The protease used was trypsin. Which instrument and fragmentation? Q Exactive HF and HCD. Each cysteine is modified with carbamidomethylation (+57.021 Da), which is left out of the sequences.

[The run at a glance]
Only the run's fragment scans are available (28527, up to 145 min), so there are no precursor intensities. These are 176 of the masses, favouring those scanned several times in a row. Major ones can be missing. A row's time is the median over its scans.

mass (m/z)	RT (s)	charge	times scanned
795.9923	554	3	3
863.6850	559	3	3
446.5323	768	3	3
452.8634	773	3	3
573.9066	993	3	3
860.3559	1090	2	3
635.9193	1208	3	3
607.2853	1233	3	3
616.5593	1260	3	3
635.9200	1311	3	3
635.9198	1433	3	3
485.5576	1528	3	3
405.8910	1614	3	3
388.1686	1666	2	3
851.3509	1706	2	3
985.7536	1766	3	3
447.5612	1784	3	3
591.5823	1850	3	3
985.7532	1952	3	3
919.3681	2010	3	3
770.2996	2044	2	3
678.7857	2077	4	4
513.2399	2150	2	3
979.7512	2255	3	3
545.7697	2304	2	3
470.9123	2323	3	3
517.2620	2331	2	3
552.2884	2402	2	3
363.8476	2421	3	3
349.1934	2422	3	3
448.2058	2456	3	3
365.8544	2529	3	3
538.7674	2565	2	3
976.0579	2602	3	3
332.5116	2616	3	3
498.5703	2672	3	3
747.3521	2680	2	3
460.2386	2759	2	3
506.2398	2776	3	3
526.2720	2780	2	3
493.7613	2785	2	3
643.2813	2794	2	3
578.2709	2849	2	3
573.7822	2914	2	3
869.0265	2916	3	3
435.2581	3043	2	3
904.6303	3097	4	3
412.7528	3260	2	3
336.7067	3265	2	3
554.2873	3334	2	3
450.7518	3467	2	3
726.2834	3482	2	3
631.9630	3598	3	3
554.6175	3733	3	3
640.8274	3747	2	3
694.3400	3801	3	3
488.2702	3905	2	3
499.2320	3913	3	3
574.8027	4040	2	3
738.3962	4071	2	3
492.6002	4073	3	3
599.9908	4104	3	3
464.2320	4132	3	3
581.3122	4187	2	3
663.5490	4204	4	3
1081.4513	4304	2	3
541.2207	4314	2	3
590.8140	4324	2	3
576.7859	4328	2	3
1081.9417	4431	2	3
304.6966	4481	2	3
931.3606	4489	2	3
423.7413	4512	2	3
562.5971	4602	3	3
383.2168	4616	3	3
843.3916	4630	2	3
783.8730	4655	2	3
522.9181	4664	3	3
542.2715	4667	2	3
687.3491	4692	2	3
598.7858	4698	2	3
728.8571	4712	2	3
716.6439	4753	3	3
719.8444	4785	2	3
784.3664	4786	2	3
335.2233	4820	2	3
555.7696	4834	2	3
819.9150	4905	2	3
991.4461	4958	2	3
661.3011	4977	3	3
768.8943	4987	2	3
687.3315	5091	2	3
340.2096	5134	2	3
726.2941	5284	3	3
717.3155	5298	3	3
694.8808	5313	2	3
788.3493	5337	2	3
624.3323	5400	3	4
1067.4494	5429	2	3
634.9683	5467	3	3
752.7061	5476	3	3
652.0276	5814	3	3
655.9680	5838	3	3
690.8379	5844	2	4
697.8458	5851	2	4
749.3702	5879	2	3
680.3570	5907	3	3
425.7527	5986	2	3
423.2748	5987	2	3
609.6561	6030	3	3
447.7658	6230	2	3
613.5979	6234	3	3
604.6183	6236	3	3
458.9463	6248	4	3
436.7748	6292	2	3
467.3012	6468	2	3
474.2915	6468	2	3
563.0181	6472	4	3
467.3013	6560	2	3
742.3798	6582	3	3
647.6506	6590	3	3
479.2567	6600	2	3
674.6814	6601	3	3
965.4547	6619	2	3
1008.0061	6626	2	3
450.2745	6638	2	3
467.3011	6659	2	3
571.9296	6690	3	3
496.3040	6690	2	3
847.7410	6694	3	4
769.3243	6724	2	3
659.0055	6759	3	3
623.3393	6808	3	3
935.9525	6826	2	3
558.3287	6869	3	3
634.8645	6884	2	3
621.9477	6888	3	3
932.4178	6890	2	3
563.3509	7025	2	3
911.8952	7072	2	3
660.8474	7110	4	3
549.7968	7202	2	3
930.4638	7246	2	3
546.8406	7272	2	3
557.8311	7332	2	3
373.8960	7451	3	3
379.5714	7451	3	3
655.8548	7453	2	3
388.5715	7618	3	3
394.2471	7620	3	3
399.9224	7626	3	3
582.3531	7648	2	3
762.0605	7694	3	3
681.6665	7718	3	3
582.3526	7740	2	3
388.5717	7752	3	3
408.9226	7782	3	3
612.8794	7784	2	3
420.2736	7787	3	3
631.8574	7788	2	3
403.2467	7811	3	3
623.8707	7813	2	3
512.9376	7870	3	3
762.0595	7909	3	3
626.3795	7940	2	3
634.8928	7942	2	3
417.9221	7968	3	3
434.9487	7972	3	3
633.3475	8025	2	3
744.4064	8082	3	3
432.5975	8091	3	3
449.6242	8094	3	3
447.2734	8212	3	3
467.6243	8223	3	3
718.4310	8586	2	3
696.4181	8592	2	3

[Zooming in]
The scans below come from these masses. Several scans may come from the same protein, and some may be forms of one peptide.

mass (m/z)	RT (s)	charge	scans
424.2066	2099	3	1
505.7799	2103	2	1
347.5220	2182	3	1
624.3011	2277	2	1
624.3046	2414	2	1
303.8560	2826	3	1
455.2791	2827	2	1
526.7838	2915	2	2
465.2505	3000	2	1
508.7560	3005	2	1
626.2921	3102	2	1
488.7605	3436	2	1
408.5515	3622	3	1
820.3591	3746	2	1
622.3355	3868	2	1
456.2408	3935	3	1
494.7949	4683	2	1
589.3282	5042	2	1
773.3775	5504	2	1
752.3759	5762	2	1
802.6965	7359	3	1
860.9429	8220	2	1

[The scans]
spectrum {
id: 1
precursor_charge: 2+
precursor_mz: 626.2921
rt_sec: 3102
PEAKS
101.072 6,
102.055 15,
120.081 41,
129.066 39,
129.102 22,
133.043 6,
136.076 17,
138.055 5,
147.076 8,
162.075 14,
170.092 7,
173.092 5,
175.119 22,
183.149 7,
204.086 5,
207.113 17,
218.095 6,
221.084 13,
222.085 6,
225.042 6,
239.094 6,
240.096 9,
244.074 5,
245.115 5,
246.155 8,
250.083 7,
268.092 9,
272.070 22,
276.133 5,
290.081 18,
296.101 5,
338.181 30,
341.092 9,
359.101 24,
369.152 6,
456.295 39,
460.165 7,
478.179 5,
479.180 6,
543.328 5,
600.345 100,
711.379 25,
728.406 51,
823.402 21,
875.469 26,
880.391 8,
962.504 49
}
Best candidate: ECSFQGSPIAR
Probability correct: 99%
Other candidates: none found
Fragment ions: 600.345 (y6), 728.406 (y7), 962.504 (y9), 120.081 (Imm-F), 456.295 (y4), 875.469 (y8), 711.379 (y7-NH3), 359.101 (b3-H2O), 175.119 (y1), 272.070 (b2-H2O), 290.081 (b2), 102.055 (a1), 246.155 (y2), 133.043 (Imm-C(cam)), 101.072 (Imm-Q), 543.328 (y5), 276.133 (internal-FQ)

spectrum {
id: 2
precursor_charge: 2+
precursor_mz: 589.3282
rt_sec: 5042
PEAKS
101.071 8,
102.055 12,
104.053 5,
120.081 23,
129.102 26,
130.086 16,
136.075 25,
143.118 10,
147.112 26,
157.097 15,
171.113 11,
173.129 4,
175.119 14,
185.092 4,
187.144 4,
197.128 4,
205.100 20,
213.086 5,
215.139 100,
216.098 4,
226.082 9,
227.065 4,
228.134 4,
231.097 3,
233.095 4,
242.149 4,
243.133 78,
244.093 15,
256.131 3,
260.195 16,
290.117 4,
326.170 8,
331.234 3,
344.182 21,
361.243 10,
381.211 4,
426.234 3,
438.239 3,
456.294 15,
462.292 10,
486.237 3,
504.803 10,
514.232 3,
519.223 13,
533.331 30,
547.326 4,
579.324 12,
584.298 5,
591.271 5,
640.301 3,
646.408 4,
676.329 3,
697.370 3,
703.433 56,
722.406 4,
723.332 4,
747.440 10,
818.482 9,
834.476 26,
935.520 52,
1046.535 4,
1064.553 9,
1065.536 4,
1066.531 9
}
Best candidate: LETMGIATTIK
Probability correct: 99%
Other candidates: none found
Fragment ions: 215.139 (a2), 243.133 (b2), 703.433 (y7), 935.520 (y9), 533.331 (y5), 129.102 (y1-H2O), 834.476 (y8), 147.112 (y1), 344.182 (b3), 205.100 (internal-TM-CO), 130.086 (y1-NH3), 260.195 (y2), 102.055 (Imm-E), 171.113 (internal-GI), 462.292 (y4), 143.118 (internal-GI-CO), 361.243 (y3), 1064.553 (y10), 326.170 (b3-H2O), 104.053 (Imm-M), 213.086 (internal-ET-H2O), 233.095 (internal-TM), 290.117 (internal-TMG), 646.408 (y6), 242.149 (internal-GIA), 1046.535 (y10-H2O), 514.232 (b5-H2O), 231.097 (internal-ET)

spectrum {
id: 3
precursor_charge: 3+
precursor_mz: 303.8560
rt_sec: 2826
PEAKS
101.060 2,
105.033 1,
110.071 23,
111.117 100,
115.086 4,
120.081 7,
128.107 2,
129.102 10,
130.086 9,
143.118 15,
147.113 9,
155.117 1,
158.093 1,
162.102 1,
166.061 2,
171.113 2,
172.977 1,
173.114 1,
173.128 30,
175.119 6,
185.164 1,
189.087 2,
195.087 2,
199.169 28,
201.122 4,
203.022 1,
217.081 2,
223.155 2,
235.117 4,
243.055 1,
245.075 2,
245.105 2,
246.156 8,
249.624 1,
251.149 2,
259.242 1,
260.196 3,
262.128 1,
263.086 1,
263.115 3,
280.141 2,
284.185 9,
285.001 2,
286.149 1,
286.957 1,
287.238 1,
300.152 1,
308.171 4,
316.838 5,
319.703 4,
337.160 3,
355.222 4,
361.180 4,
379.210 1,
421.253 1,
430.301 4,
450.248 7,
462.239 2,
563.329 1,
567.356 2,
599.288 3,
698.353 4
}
Best candidate: SLAAHGLIK
Probability correct: 99%
Other candidates: none found
Fragment ions: 173.128 (a2), 110.071 (Imm-H), 129.102 (y1-H2O), 284.185 (y5^2+), 147.113 (y1), 130.086 (y1-NH3), 430.301 (y4), 319.703 (y6^2+), 201.122 (b2), 355.222 (y7^2+), 308.171 (internal-HGL), 260.196 (y2), 337.160 (internal-AAHG), 567.356 (y5), 462.239 (b5-H2O), 280.141 (internal-AAH), 421.253 (internal-HGLI), 379.210 (internal-AHGL)

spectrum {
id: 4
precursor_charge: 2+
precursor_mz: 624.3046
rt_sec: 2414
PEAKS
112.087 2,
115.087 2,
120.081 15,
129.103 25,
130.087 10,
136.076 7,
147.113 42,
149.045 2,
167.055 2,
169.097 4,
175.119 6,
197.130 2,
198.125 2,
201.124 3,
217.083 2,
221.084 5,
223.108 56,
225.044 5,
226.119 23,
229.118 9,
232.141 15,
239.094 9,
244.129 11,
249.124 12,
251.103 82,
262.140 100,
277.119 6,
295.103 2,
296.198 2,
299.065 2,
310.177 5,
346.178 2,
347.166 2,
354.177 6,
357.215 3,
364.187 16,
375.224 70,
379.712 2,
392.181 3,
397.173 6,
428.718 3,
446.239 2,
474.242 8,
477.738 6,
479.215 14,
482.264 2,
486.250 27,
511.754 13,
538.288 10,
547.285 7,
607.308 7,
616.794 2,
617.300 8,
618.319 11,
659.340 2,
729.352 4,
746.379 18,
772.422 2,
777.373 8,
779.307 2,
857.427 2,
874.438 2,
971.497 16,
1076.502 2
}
Best candidate: FEPQQATVDGR
Probability correct: 99%
Other candidates: none found
Fragment ions: 486.250 (y9^2+), 746.379 (y7), 971.497 (y9), 120.081 (Imm-F), 232.141 (y2), 249.124 (a2), 618.319 (y6), 547.285 (y5), 175.119 (y1), 477.738 (y9-NH3^2+), 354.177 (internal-PQQ), 277.119 (b2), 729.352 (y7-NH3), 428.718 (y8-H2O^2+), 874.438 (y8), 347.166 (y3), 346.178 (a3), 446.239 (y4), 112.087 (Imm-R-NH3)

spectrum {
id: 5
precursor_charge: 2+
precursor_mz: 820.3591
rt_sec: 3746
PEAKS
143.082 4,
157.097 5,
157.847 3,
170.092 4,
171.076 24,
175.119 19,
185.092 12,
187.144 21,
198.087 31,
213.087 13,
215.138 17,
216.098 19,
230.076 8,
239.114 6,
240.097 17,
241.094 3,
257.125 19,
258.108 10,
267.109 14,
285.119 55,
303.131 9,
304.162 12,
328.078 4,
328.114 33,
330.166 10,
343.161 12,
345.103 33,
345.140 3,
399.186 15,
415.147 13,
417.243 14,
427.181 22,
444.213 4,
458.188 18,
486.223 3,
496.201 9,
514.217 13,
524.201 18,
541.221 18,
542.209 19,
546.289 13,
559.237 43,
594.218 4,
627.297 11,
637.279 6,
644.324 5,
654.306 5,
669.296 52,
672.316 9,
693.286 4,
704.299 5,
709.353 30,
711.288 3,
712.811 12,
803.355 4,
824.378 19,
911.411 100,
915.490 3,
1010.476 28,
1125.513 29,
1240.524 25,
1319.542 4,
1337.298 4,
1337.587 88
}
Best candidate: GGTSPDDVSDYEIER
Probability correct: 99%
Other candidates: none found
Fragment ions: 911.411 (y7), 1337.587 (y11), 285.119 (b4-H2O), 669.296 (y11^2+), 328.114 (internal-PDD), 198.087 (b3-H2O), 709.353 (y5), 1125.513 (y9), 1010.476 (y8), 1240.524 (y10), 427.181 (internal-PDDV), 824.378 (y6), 175.119 (y1), 216.098 (b3), 417.243 (y3), 213.087 (internal-PD), 415.147 (internal-SPDD), 546.289 (y4), 514.217 (internal-PDDVS), 712.811 (y12^2+), 304.162 (y2), 343.161 (internal-GTSP), 185.092 (internal-SP), 303.131 (b4), 157.097 (internal-SP-CO), 704.299 (y12-NH3^2+), 711.288 (b8-H2O)

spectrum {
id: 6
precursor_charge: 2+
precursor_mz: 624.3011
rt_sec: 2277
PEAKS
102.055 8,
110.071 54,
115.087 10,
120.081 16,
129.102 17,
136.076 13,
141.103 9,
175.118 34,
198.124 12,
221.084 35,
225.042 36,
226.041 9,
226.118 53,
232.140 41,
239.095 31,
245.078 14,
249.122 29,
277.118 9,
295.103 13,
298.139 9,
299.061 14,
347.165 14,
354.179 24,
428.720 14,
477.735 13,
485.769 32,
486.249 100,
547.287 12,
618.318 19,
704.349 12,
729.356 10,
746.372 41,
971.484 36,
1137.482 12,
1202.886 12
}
Same precursor as scan 4, but 2 min earlier. Recurring here: that scan's y1, y2, y3, y5, y6, y7, y9 and y9^2+.
Best candidate: FEPQQATVDGR
Probability correct: 90%
Other candidates: none found
Fragment ions: 486.249 (y9^2+), 226.118 (internal-PQ), 232.140 (y2), 746.372 (y7), 971.484 (y9), 175.118 (y1), 249.122 (a2), 354.179 (internal-PQQ), 618.318 (y6), 120.081 (Imm-F), 347.165 (y3), 428.720 (y8-H2O^2+), 477.735 (y9-NH3^2+), 198.124 (internal-PQ-CO), 547.287 (y5), 729.356 (y7-NH3), 277.118 (b2), 102.055 (Imm-E)

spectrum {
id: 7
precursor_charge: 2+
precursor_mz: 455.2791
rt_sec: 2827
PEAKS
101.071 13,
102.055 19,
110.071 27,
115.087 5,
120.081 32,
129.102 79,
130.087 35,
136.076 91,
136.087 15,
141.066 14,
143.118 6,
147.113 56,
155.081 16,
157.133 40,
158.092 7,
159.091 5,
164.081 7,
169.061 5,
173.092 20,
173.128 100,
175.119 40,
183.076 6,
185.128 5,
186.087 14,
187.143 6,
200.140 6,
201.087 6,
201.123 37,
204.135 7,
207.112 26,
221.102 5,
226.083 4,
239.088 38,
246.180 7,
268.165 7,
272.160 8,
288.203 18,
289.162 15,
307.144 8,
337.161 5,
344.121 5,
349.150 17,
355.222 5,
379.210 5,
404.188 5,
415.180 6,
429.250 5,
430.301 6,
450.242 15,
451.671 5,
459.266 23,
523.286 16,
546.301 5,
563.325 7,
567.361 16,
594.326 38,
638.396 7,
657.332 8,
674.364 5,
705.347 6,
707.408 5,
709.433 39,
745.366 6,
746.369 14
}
Same neutral mass as scan 3, at another charge and at about the same time. The peaks in common include that scan's b2, y1, y4, y5 and y7^2+.
Best candidate: SLAAHGLIK
Probability correct: 98%
Other candidates: none found
Fragment ions: 173.128 (a2), 129.102 (y1-H2O), 147.113 (y1), 709.433 (y7), 201.123 (b2), 130.087 (y1-NH3), 110.071 (Imm-H), 567.361 (y5), 272.160 (b3), 638.396 (y6), 430.301 (y4), 355.222 (y7^2+), 337.161 (internal-AAHG), 379.210 (internal-AHGL)

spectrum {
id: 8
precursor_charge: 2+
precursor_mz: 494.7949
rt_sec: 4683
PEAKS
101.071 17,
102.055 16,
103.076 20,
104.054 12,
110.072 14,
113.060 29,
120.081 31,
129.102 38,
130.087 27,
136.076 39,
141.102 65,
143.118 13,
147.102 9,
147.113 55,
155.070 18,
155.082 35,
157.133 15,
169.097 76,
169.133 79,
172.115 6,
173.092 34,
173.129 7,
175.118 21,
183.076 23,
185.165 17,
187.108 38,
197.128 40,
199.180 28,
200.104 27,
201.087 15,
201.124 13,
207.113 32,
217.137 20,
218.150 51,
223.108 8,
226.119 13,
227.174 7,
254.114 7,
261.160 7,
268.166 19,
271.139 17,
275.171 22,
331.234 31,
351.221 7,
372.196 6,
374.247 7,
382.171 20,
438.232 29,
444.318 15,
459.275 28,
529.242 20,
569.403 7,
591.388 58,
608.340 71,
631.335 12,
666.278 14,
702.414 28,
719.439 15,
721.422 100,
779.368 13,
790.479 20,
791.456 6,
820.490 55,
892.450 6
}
Best candidate: APVLGLYGAK
Probability correct: 99%
Other candidates: none found
Fragment ions: 721.422 (y7), 169.097 (b2), 608.340 (y6), 141.102 (a2), 147.113 (y1), 820.490 (y8), 218.150 (y2), 136.076 (Imm-Y), 129.102 (y1-H2O), 438.232 (y4), 459.275 (y9^2+), 130.087 (y1-NH3), 275.171 (y3), 268.166 (b3), 201.124 (y2-NH3)

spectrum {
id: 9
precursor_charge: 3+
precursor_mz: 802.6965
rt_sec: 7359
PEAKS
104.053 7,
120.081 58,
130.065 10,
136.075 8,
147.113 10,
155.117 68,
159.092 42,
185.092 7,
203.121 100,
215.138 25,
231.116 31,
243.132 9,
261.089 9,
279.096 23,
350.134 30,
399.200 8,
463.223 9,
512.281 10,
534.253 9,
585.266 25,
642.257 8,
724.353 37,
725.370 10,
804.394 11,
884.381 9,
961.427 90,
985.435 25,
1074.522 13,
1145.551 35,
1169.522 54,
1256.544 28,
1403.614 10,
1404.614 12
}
Best candidate: VMEGGEWTLFSPSTCPDLHDK
Probability correct: 99%
Other candidates: none found
Fragment ions: 203.121 (a2), 120.081 (Imm-F), 1169.522 (y10), 159.092 (Imm-W), 724.353 (y6), 231.116 (b2), 1256.544 (y11), 585.266 (y10^2+), 215.138 (internal-TL), 985.435 (y8), 1404.614 (y12 M+1), 512.281 (y4), 147.113 (y1), 1403.614 (y12), 261.089 (internal-ME), 884.381 (y7), 399.200 (y3), 185.092 (internal-SP), 104.053 (Imm-M)

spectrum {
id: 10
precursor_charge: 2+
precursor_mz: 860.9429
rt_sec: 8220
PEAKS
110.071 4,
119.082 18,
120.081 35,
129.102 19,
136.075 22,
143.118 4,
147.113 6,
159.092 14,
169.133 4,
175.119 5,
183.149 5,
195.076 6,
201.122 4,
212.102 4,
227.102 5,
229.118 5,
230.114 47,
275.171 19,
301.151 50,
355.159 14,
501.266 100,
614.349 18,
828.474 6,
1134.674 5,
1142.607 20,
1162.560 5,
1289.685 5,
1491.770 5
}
Best candidate: TQAMFWQTLLPEQK
Probability correct: 99%
Other candidates: none found
Fragment ions: 501.266 (y4), 301.151 (b3), 230.114 (b2), 120.081 (Imm-F), 1142.607 (y9), 275.171 (y2), 129.102 (y1-H2O), 614.349 (y5), 355.159 (internal-PEQ), 159.092 (Imm-W), 828.474 (y7), 147.113 (y1), 1289.685 (y10), 1491.770 (y12), 227.102 (internal-PE), 212.102 (b2-H2O)

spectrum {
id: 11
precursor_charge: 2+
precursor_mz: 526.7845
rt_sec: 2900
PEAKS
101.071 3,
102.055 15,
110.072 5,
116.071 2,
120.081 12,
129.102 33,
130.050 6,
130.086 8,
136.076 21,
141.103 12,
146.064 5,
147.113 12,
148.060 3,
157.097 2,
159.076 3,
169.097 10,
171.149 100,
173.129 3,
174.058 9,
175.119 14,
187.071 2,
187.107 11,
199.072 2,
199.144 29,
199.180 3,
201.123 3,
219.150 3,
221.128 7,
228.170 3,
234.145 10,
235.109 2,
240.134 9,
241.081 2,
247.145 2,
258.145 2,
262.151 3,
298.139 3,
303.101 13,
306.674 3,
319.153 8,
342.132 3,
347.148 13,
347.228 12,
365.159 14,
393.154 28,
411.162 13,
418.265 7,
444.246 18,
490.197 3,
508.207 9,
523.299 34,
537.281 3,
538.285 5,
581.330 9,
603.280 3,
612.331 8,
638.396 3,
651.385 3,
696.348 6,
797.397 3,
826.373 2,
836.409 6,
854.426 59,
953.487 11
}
Best candidate: VVGTDYALSK
Probability correct: 99%
Other candidates: none found
Fragment ions: 171.149 (a2), 854.426 (y8), 129.102 (y1-H2O), 199.144 (b2), 136.076 (Imm-Y), 347.228 (y3), 147.113 (y1), 953.487 (y9), 234.145 (y2), 581.330 (y5), 240.134 (internal-VGT-H2O), 130.086 (y1-NH3), 418.265 (y4), 696.348 (y6), 836.409 (y8-H2O), 173.129 (internal-LS-CO), 797.397 (y7), 201.123 (internal-LS), 159.076 (internal-GT), 228.170 (a3), 258.145 (internal-VGT), 157.097 (internal-VG), 235.109 (internal-YA)

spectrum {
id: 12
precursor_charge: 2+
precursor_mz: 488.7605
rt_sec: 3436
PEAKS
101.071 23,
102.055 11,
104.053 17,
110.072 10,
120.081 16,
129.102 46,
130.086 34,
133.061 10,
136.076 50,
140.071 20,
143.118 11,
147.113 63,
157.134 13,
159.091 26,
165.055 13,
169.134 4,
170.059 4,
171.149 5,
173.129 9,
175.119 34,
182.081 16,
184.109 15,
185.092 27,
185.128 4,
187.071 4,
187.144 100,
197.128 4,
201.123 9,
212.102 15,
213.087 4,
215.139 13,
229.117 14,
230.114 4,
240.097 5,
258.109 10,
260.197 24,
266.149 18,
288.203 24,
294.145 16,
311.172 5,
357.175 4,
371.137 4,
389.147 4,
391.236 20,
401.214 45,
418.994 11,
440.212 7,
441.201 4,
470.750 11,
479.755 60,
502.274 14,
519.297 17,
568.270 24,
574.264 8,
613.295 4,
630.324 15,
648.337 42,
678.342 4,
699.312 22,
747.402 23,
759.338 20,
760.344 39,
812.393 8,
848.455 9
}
Best candidate: QTVEQMLK
Probability correct: 99%
Other candidates: none found
Fragment ions: 147.113 (y1), 479.755 (precursor-H2O^2+), 129.102 (y1-H2O), 648.337 (y5), 130.086 (y1-NH3), 260.197 (y2), 568.270 (b5-H2O), 101.071 (a1), 747.402 (y6), 699.312 (b6-H2O), 391.236 (y3), 519.297 (y4), 104.053 (Imm-M), 212.102 (b2-H2O), 630.324 (y5-H2O), 502.274 (y4-NH3), 102.055 (Imm-E), 848.455 (y7), 812.393 (b7-H2O), 440.212 (b4-H2O), 311.172 (b3-H2O), 357.175 (internal-VEQ), 441.201 (b4-NH3), 389.147 (internal-EQM), 213.087 (b2-NH3), 230.114 (b2), 371.137 (internal-EQM-H2O)

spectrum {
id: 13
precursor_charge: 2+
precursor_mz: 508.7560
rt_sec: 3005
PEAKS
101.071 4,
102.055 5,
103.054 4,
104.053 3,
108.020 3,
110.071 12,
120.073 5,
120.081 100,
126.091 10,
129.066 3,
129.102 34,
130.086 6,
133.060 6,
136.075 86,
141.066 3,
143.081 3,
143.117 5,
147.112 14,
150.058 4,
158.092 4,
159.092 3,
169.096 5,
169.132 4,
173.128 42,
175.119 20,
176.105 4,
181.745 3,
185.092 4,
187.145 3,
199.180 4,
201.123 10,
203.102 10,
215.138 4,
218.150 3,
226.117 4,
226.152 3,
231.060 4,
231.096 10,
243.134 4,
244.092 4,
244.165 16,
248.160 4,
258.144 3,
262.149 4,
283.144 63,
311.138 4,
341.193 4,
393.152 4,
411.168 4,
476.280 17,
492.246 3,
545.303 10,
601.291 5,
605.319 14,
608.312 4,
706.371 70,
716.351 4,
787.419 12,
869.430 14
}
Best candidate: FYTETISR
Probability correct: 99%
Other candidates: none found
Fragment ions: 120.081 (Imm-F), 136.075 (Imm-Y), 706.371 (y6), 283.144 (a2), 173.128 (internal-IS-CO), 175.119 (y1), 476.280 (y4), 605.319 (y5), 869.430 (y7), 231.096 (internal-TE), 203.102 (internal-TE-CO), 201.123 (internal-IS), 102.055 (Imm-E), 158.092 (y1-NH3), 262.149 (y2), 215.138 (internal-TI), 311.138 (b2), 187.145 (internal-TI-CO)

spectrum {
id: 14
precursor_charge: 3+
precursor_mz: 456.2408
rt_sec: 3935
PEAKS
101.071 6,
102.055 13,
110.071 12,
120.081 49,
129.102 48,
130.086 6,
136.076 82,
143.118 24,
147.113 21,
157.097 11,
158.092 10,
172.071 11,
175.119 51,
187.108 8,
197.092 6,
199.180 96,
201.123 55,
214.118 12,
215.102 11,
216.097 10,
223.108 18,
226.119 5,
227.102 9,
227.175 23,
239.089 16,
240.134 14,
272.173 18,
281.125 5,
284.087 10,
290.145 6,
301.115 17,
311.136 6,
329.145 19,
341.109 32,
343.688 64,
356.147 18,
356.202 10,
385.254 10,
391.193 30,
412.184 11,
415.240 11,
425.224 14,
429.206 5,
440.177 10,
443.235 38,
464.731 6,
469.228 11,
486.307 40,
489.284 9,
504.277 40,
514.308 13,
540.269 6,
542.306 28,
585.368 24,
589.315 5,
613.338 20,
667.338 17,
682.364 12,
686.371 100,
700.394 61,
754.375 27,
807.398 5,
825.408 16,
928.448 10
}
Best candidate: RAQSVASYLTDR
Probability correct: 99%
Other candidates: none found
Fragment ions: 136.076 (Imm-Y), 175.119 (y1), 504.277 (y4), 443.235 (b4), 391.193 (y3), 542.306 (b5), 754.375 (y6), 613.338 (b6), 667.338 (y5), 825.408 (y7), 425.224 (b4-H2O), 514.308 (a5), 682.364 (b7-H2O), 415.240 (a4), 356.202 (b3), 158.092 (y1-NH3), 101.071 (Imm-Q), 290.145 (y2), 807.398 (y7-H2O)

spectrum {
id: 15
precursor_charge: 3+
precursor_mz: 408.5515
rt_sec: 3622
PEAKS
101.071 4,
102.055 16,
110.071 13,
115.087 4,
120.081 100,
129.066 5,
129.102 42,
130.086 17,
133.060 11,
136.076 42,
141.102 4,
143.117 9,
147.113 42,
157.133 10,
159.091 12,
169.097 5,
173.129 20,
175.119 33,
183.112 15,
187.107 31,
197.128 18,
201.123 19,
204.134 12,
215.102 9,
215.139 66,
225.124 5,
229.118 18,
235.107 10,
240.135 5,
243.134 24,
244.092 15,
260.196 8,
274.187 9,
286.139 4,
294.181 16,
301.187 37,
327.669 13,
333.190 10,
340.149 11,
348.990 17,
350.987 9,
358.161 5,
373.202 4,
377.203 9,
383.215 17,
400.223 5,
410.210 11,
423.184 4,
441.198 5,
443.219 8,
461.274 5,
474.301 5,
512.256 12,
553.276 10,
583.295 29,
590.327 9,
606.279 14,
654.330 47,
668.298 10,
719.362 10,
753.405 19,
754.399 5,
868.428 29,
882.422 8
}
Best candidate: IEIDVAAEHAR
Probability correct: 99%
Other candidates: none found
Fragment ions: 215.139 (a2), 654.330 (y6), 175.119 (y1), 868.428 (y8), 583.295 (y5), 243.134 (b2), 753.405 (y7), 383.215 (y3), 102.055 (Imm-E), 110.071 (Imm-H), 327.669 (y6^2+), 512.256 (y4), 340.149 (internal-EID-H2O), 377.203 (y7^2+), 358.161 (internal-EID), 225.124 (b2-H2O), 286.139 (internal-DVA)

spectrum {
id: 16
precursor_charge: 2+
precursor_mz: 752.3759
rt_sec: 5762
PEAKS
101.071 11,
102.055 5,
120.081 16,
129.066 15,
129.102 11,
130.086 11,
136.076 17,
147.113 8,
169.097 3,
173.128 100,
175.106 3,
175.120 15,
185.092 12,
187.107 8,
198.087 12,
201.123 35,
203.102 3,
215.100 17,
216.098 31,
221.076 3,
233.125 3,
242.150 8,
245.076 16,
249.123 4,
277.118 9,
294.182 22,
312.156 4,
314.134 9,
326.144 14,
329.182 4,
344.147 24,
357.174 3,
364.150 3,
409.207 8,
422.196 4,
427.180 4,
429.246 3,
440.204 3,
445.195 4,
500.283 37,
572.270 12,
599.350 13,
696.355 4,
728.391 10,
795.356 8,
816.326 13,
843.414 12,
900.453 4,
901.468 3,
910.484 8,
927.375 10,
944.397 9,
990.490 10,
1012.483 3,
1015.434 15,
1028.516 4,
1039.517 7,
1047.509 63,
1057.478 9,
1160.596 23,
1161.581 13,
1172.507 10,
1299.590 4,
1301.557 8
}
Best candidate: GASQIGFDEVPLDR
Probability correct: 99%
Other candidates: none found
Fragment ions: 1047.509 (y9), 500.283 (y4), 216.098 (b3), 344.147 (internal-DEV), 1160.596 (y10), 120.081 (Imm-F), 175.120 (y1), 129.066 (b2), 326.144 (b4-H2O), 599.350 (y5), 843.414 (y7), 198.087 (b3-H2O), 101.071 (a2), 728.391 (y6), 990.490 (y8), 102.055 (Imm-E), 329.182 (internal-SQI)

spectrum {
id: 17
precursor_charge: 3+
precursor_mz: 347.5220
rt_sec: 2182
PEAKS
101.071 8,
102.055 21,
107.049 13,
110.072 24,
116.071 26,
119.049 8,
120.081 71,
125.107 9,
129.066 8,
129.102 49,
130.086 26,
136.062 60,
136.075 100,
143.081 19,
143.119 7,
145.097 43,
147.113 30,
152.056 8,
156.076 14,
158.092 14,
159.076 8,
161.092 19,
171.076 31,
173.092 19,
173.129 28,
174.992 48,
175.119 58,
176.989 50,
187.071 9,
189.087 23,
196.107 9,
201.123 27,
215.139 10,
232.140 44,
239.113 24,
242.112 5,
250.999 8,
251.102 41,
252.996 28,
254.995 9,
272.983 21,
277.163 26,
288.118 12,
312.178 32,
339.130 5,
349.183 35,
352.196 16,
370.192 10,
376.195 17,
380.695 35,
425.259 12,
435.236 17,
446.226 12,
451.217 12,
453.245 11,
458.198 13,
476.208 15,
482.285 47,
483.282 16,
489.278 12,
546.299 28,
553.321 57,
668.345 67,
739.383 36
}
Best candidate: LSTADAGLHR
Probability correct: 99%
Other candidates: none found
Fragment ions: 668.345 (y6), 175.119 (y1), 553.321 (y5), 482.285 (y4), 739.383 (y7), 312.178 (y2), 173.129 (a2), 201.123 (b2), 277.163 (y5^2+), 110.072 (Imm-H), 158.092 (y1-NH3), 288.118 (internal-TAD), 425.259 (y3), 370.192 (y7^2+)

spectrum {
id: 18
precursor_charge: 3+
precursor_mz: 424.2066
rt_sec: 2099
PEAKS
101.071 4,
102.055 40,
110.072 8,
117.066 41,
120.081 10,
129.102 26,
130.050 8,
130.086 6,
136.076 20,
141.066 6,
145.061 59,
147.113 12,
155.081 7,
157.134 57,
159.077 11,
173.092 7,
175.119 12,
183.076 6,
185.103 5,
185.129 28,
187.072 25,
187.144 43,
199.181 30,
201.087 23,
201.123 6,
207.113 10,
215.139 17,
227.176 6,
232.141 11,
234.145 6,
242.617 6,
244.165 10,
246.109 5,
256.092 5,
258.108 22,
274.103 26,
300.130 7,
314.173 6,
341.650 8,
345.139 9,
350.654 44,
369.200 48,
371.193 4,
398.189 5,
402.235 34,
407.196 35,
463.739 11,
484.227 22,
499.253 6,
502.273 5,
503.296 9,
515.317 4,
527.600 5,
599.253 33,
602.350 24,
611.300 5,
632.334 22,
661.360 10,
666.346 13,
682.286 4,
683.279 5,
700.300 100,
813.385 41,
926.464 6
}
Best candidate: SGEALITDDHGR
Probability correct: 99%
Other candidates: none found
Fragment ions: 700.300 (y6), 145.061 (b2), 157.134 (internal-AL-CO), 369.200 (y3), 350.654 (y6^2+), 187.144 (internal-IT-CO), 813.385 (y7), 117.066 (a2), 102.055 (Imm-E), 407.196 (y7^2+), 599.253 (y5), 199.181 (internal-LI-CO), 185.129 (internal-AL), 274.103 (b3), 187.072 (internal-GE), 201.087 (internal-EA), 258.108 (internal-GEA), 484.227 (y4), 215.139 (internal-IT), 175.119 (y1), 232.141 (y2), 159.077 (internal-GE-CO), 463.739 (y8^2+), 345.139 (b4), 110.072 (Imm-H), 341.650 (y6-H2O^2+), 173.092 (internal-EA-CO), 300.130 (y5^2+), 242.617 (y4^2+), 227.176 (internal-LI), 183.076 (internal-EA-H2O), 314.173 (internal-EAL), 499.253 (y9^2+), 926.464 (y8), 256.092 (b3-H2O), 185.103 (y3^2+), 398.189 (y7-H2O^2+), 246.109 (a3), 683.279 (y6-NH3), 682.286 (y6-H2O), 371.193 (internal-GEAL)

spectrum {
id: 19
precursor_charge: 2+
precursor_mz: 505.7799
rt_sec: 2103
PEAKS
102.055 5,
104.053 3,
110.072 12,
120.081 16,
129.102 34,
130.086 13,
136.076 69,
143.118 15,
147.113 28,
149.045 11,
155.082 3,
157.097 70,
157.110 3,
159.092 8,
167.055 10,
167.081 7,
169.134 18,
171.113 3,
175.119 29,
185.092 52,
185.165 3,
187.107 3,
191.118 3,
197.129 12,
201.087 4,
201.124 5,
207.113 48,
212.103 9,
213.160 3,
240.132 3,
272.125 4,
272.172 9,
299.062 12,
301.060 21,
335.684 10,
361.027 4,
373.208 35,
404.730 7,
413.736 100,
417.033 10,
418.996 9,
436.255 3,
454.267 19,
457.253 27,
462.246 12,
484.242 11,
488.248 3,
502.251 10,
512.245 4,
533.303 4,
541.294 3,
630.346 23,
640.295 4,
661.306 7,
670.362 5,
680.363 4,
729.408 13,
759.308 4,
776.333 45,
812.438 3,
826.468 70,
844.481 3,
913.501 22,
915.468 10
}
Best candidate: PSPVKEPEK
Probability correct: 99%
Other candidates: none found
Fragment ions: 413.736 (y7^2+), 157.097 (a2), 826.468 (y7), 185.092 (b2), 373.208 (y3), 129.102 (y1-H2O), 147.113 (y1), 457.253 (y8^2+), 630.346 (y5), 913.501 (y8), 454.267 (internal-PVKE), 169.134 (internal-PV-CO), 729.408 (y6), 130.086 (y1-NH3), 197.129 (internal-PV), 484.242 (y4-H2O), 502.251 (y4), 167.081 (b2-H2O), 404.730 (y7-H2O^2+), 102.055 (Imm-E), 680.363 (internal-PVKEPE)

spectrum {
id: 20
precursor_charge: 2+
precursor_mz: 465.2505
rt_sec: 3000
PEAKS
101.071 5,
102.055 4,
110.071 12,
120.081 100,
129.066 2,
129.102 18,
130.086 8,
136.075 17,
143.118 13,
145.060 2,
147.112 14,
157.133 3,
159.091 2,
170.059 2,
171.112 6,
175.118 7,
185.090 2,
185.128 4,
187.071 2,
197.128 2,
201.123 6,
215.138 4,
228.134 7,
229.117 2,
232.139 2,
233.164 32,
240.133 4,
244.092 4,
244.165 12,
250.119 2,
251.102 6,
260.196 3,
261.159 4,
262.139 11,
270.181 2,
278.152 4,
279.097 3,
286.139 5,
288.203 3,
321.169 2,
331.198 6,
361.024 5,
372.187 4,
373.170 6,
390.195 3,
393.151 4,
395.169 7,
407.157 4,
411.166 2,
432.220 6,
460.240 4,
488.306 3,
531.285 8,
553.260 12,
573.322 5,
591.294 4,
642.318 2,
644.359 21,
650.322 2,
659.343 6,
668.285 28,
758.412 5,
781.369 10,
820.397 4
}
Best candidate: DGIAIESPK
Probability correct: 99%
Other candidates: none found
Fragment ions: 644.359 (y6), 129.102 (y1-H2O), 147.112 (y1), 244.165 (y2), 130.086 (y1-NH3), 331.198 (y3), 286.139 (b3), 573.322 (y5), 460.240 (y4), 102.055 (Imm-E), 145.060 (a2)

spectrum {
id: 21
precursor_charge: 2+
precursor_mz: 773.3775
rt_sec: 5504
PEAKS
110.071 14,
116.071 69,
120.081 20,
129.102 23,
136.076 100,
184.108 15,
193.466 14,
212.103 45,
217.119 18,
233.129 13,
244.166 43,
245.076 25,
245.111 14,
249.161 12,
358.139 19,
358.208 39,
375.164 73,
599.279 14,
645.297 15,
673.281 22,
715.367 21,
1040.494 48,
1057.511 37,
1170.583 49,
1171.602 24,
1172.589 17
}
Best candidate: NPYLQDDLLDNPK isolated at M+1
Probability correct: 75%
Other candidates: none found
Fragment ions: 136.076 (Imm-Y), 375.164 (b3), 1170.583 (y10), 1040.494 (y9-NH3), 212.103 (b2), 244.166 (y2), 358.208 (y3), 1057.511 (y9), 129.102 (y1-H2O), 358.139 (b3-NH3), 184.108 (a2), 599.279 (b5-NH3)

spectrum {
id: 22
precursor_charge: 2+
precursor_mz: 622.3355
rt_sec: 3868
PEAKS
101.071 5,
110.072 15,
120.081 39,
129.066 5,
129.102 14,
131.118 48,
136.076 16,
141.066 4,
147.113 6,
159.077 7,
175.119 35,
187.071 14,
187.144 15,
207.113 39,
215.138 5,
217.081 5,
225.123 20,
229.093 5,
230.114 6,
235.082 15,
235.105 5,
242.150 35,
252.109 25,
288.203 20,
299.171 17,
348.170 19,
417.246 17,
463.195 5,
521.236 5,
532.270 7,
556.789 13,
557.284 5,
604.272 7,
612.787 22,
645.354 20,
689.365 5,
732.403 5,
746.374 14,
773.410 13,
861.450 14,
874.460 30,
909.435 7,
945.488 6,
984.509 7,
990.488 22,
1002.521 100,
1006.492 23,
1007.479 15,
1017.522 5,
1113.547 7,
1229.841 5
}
Best candidate: LQGATQLDEIR
Probability correct: 99%
Other candidates: none found
Fragment ions: 1002.521 (y9), 242.150 (b2), 175.119 (y1), 874.460 (y7), 288.203 (y2), 225.123 (b2-NH3), 645.354 (y5), 299.171 (b3), 417.246 (y3), 773.410 (y6), 556.789 (y10-H2O^2+), 984.509 (y9-H2O), 532.270 (y4), 1113.547 (y10-NH3), 230.114 (internal-TQ), 945.488 (y8), 557.284 (y10-NH3^2+), 101.071 (Imm-Q), 129.066 (internal-GA)

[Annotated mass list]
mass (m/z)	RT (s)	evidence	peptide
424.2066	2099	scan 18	SGEALITDDHGR
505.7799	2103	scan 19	PSPVKEPEK
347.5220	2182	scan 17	LSTADAGLHR
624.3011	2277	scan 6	FEPQQATVDGR
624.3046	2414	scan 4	FEPQQATVDGR
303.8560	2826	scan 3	SLAAHGLIK
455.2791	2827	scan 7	SLAAHGLIK
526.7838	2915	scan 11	VVGTDYALSK
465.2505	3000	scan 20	DGIAIESPK
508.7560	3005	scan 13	FYTETISR
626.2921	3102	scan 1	ECSFQGSPIAR
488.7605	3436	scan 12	QTVEQMLK
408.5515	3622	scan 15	IEIDVAAEHAR
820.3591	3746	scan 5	GGTSPDDVSDYEIER
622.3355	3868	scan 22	LQGATQLDEIR
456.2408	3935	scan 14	RAQSVASYLTDR
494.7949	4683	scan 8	APVLGLYGAK
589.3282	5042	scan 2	LETMGIATTIK
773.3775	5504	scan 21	NPYLQDDLLDNPK isolated at M+1 (uncertain)
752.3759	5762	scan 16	GASQIGFDEVPLDR
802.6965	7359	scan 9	VMEGGEWTLFSPSTCPDLHDK
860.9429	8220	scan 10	TQAMFWQTLLPEQK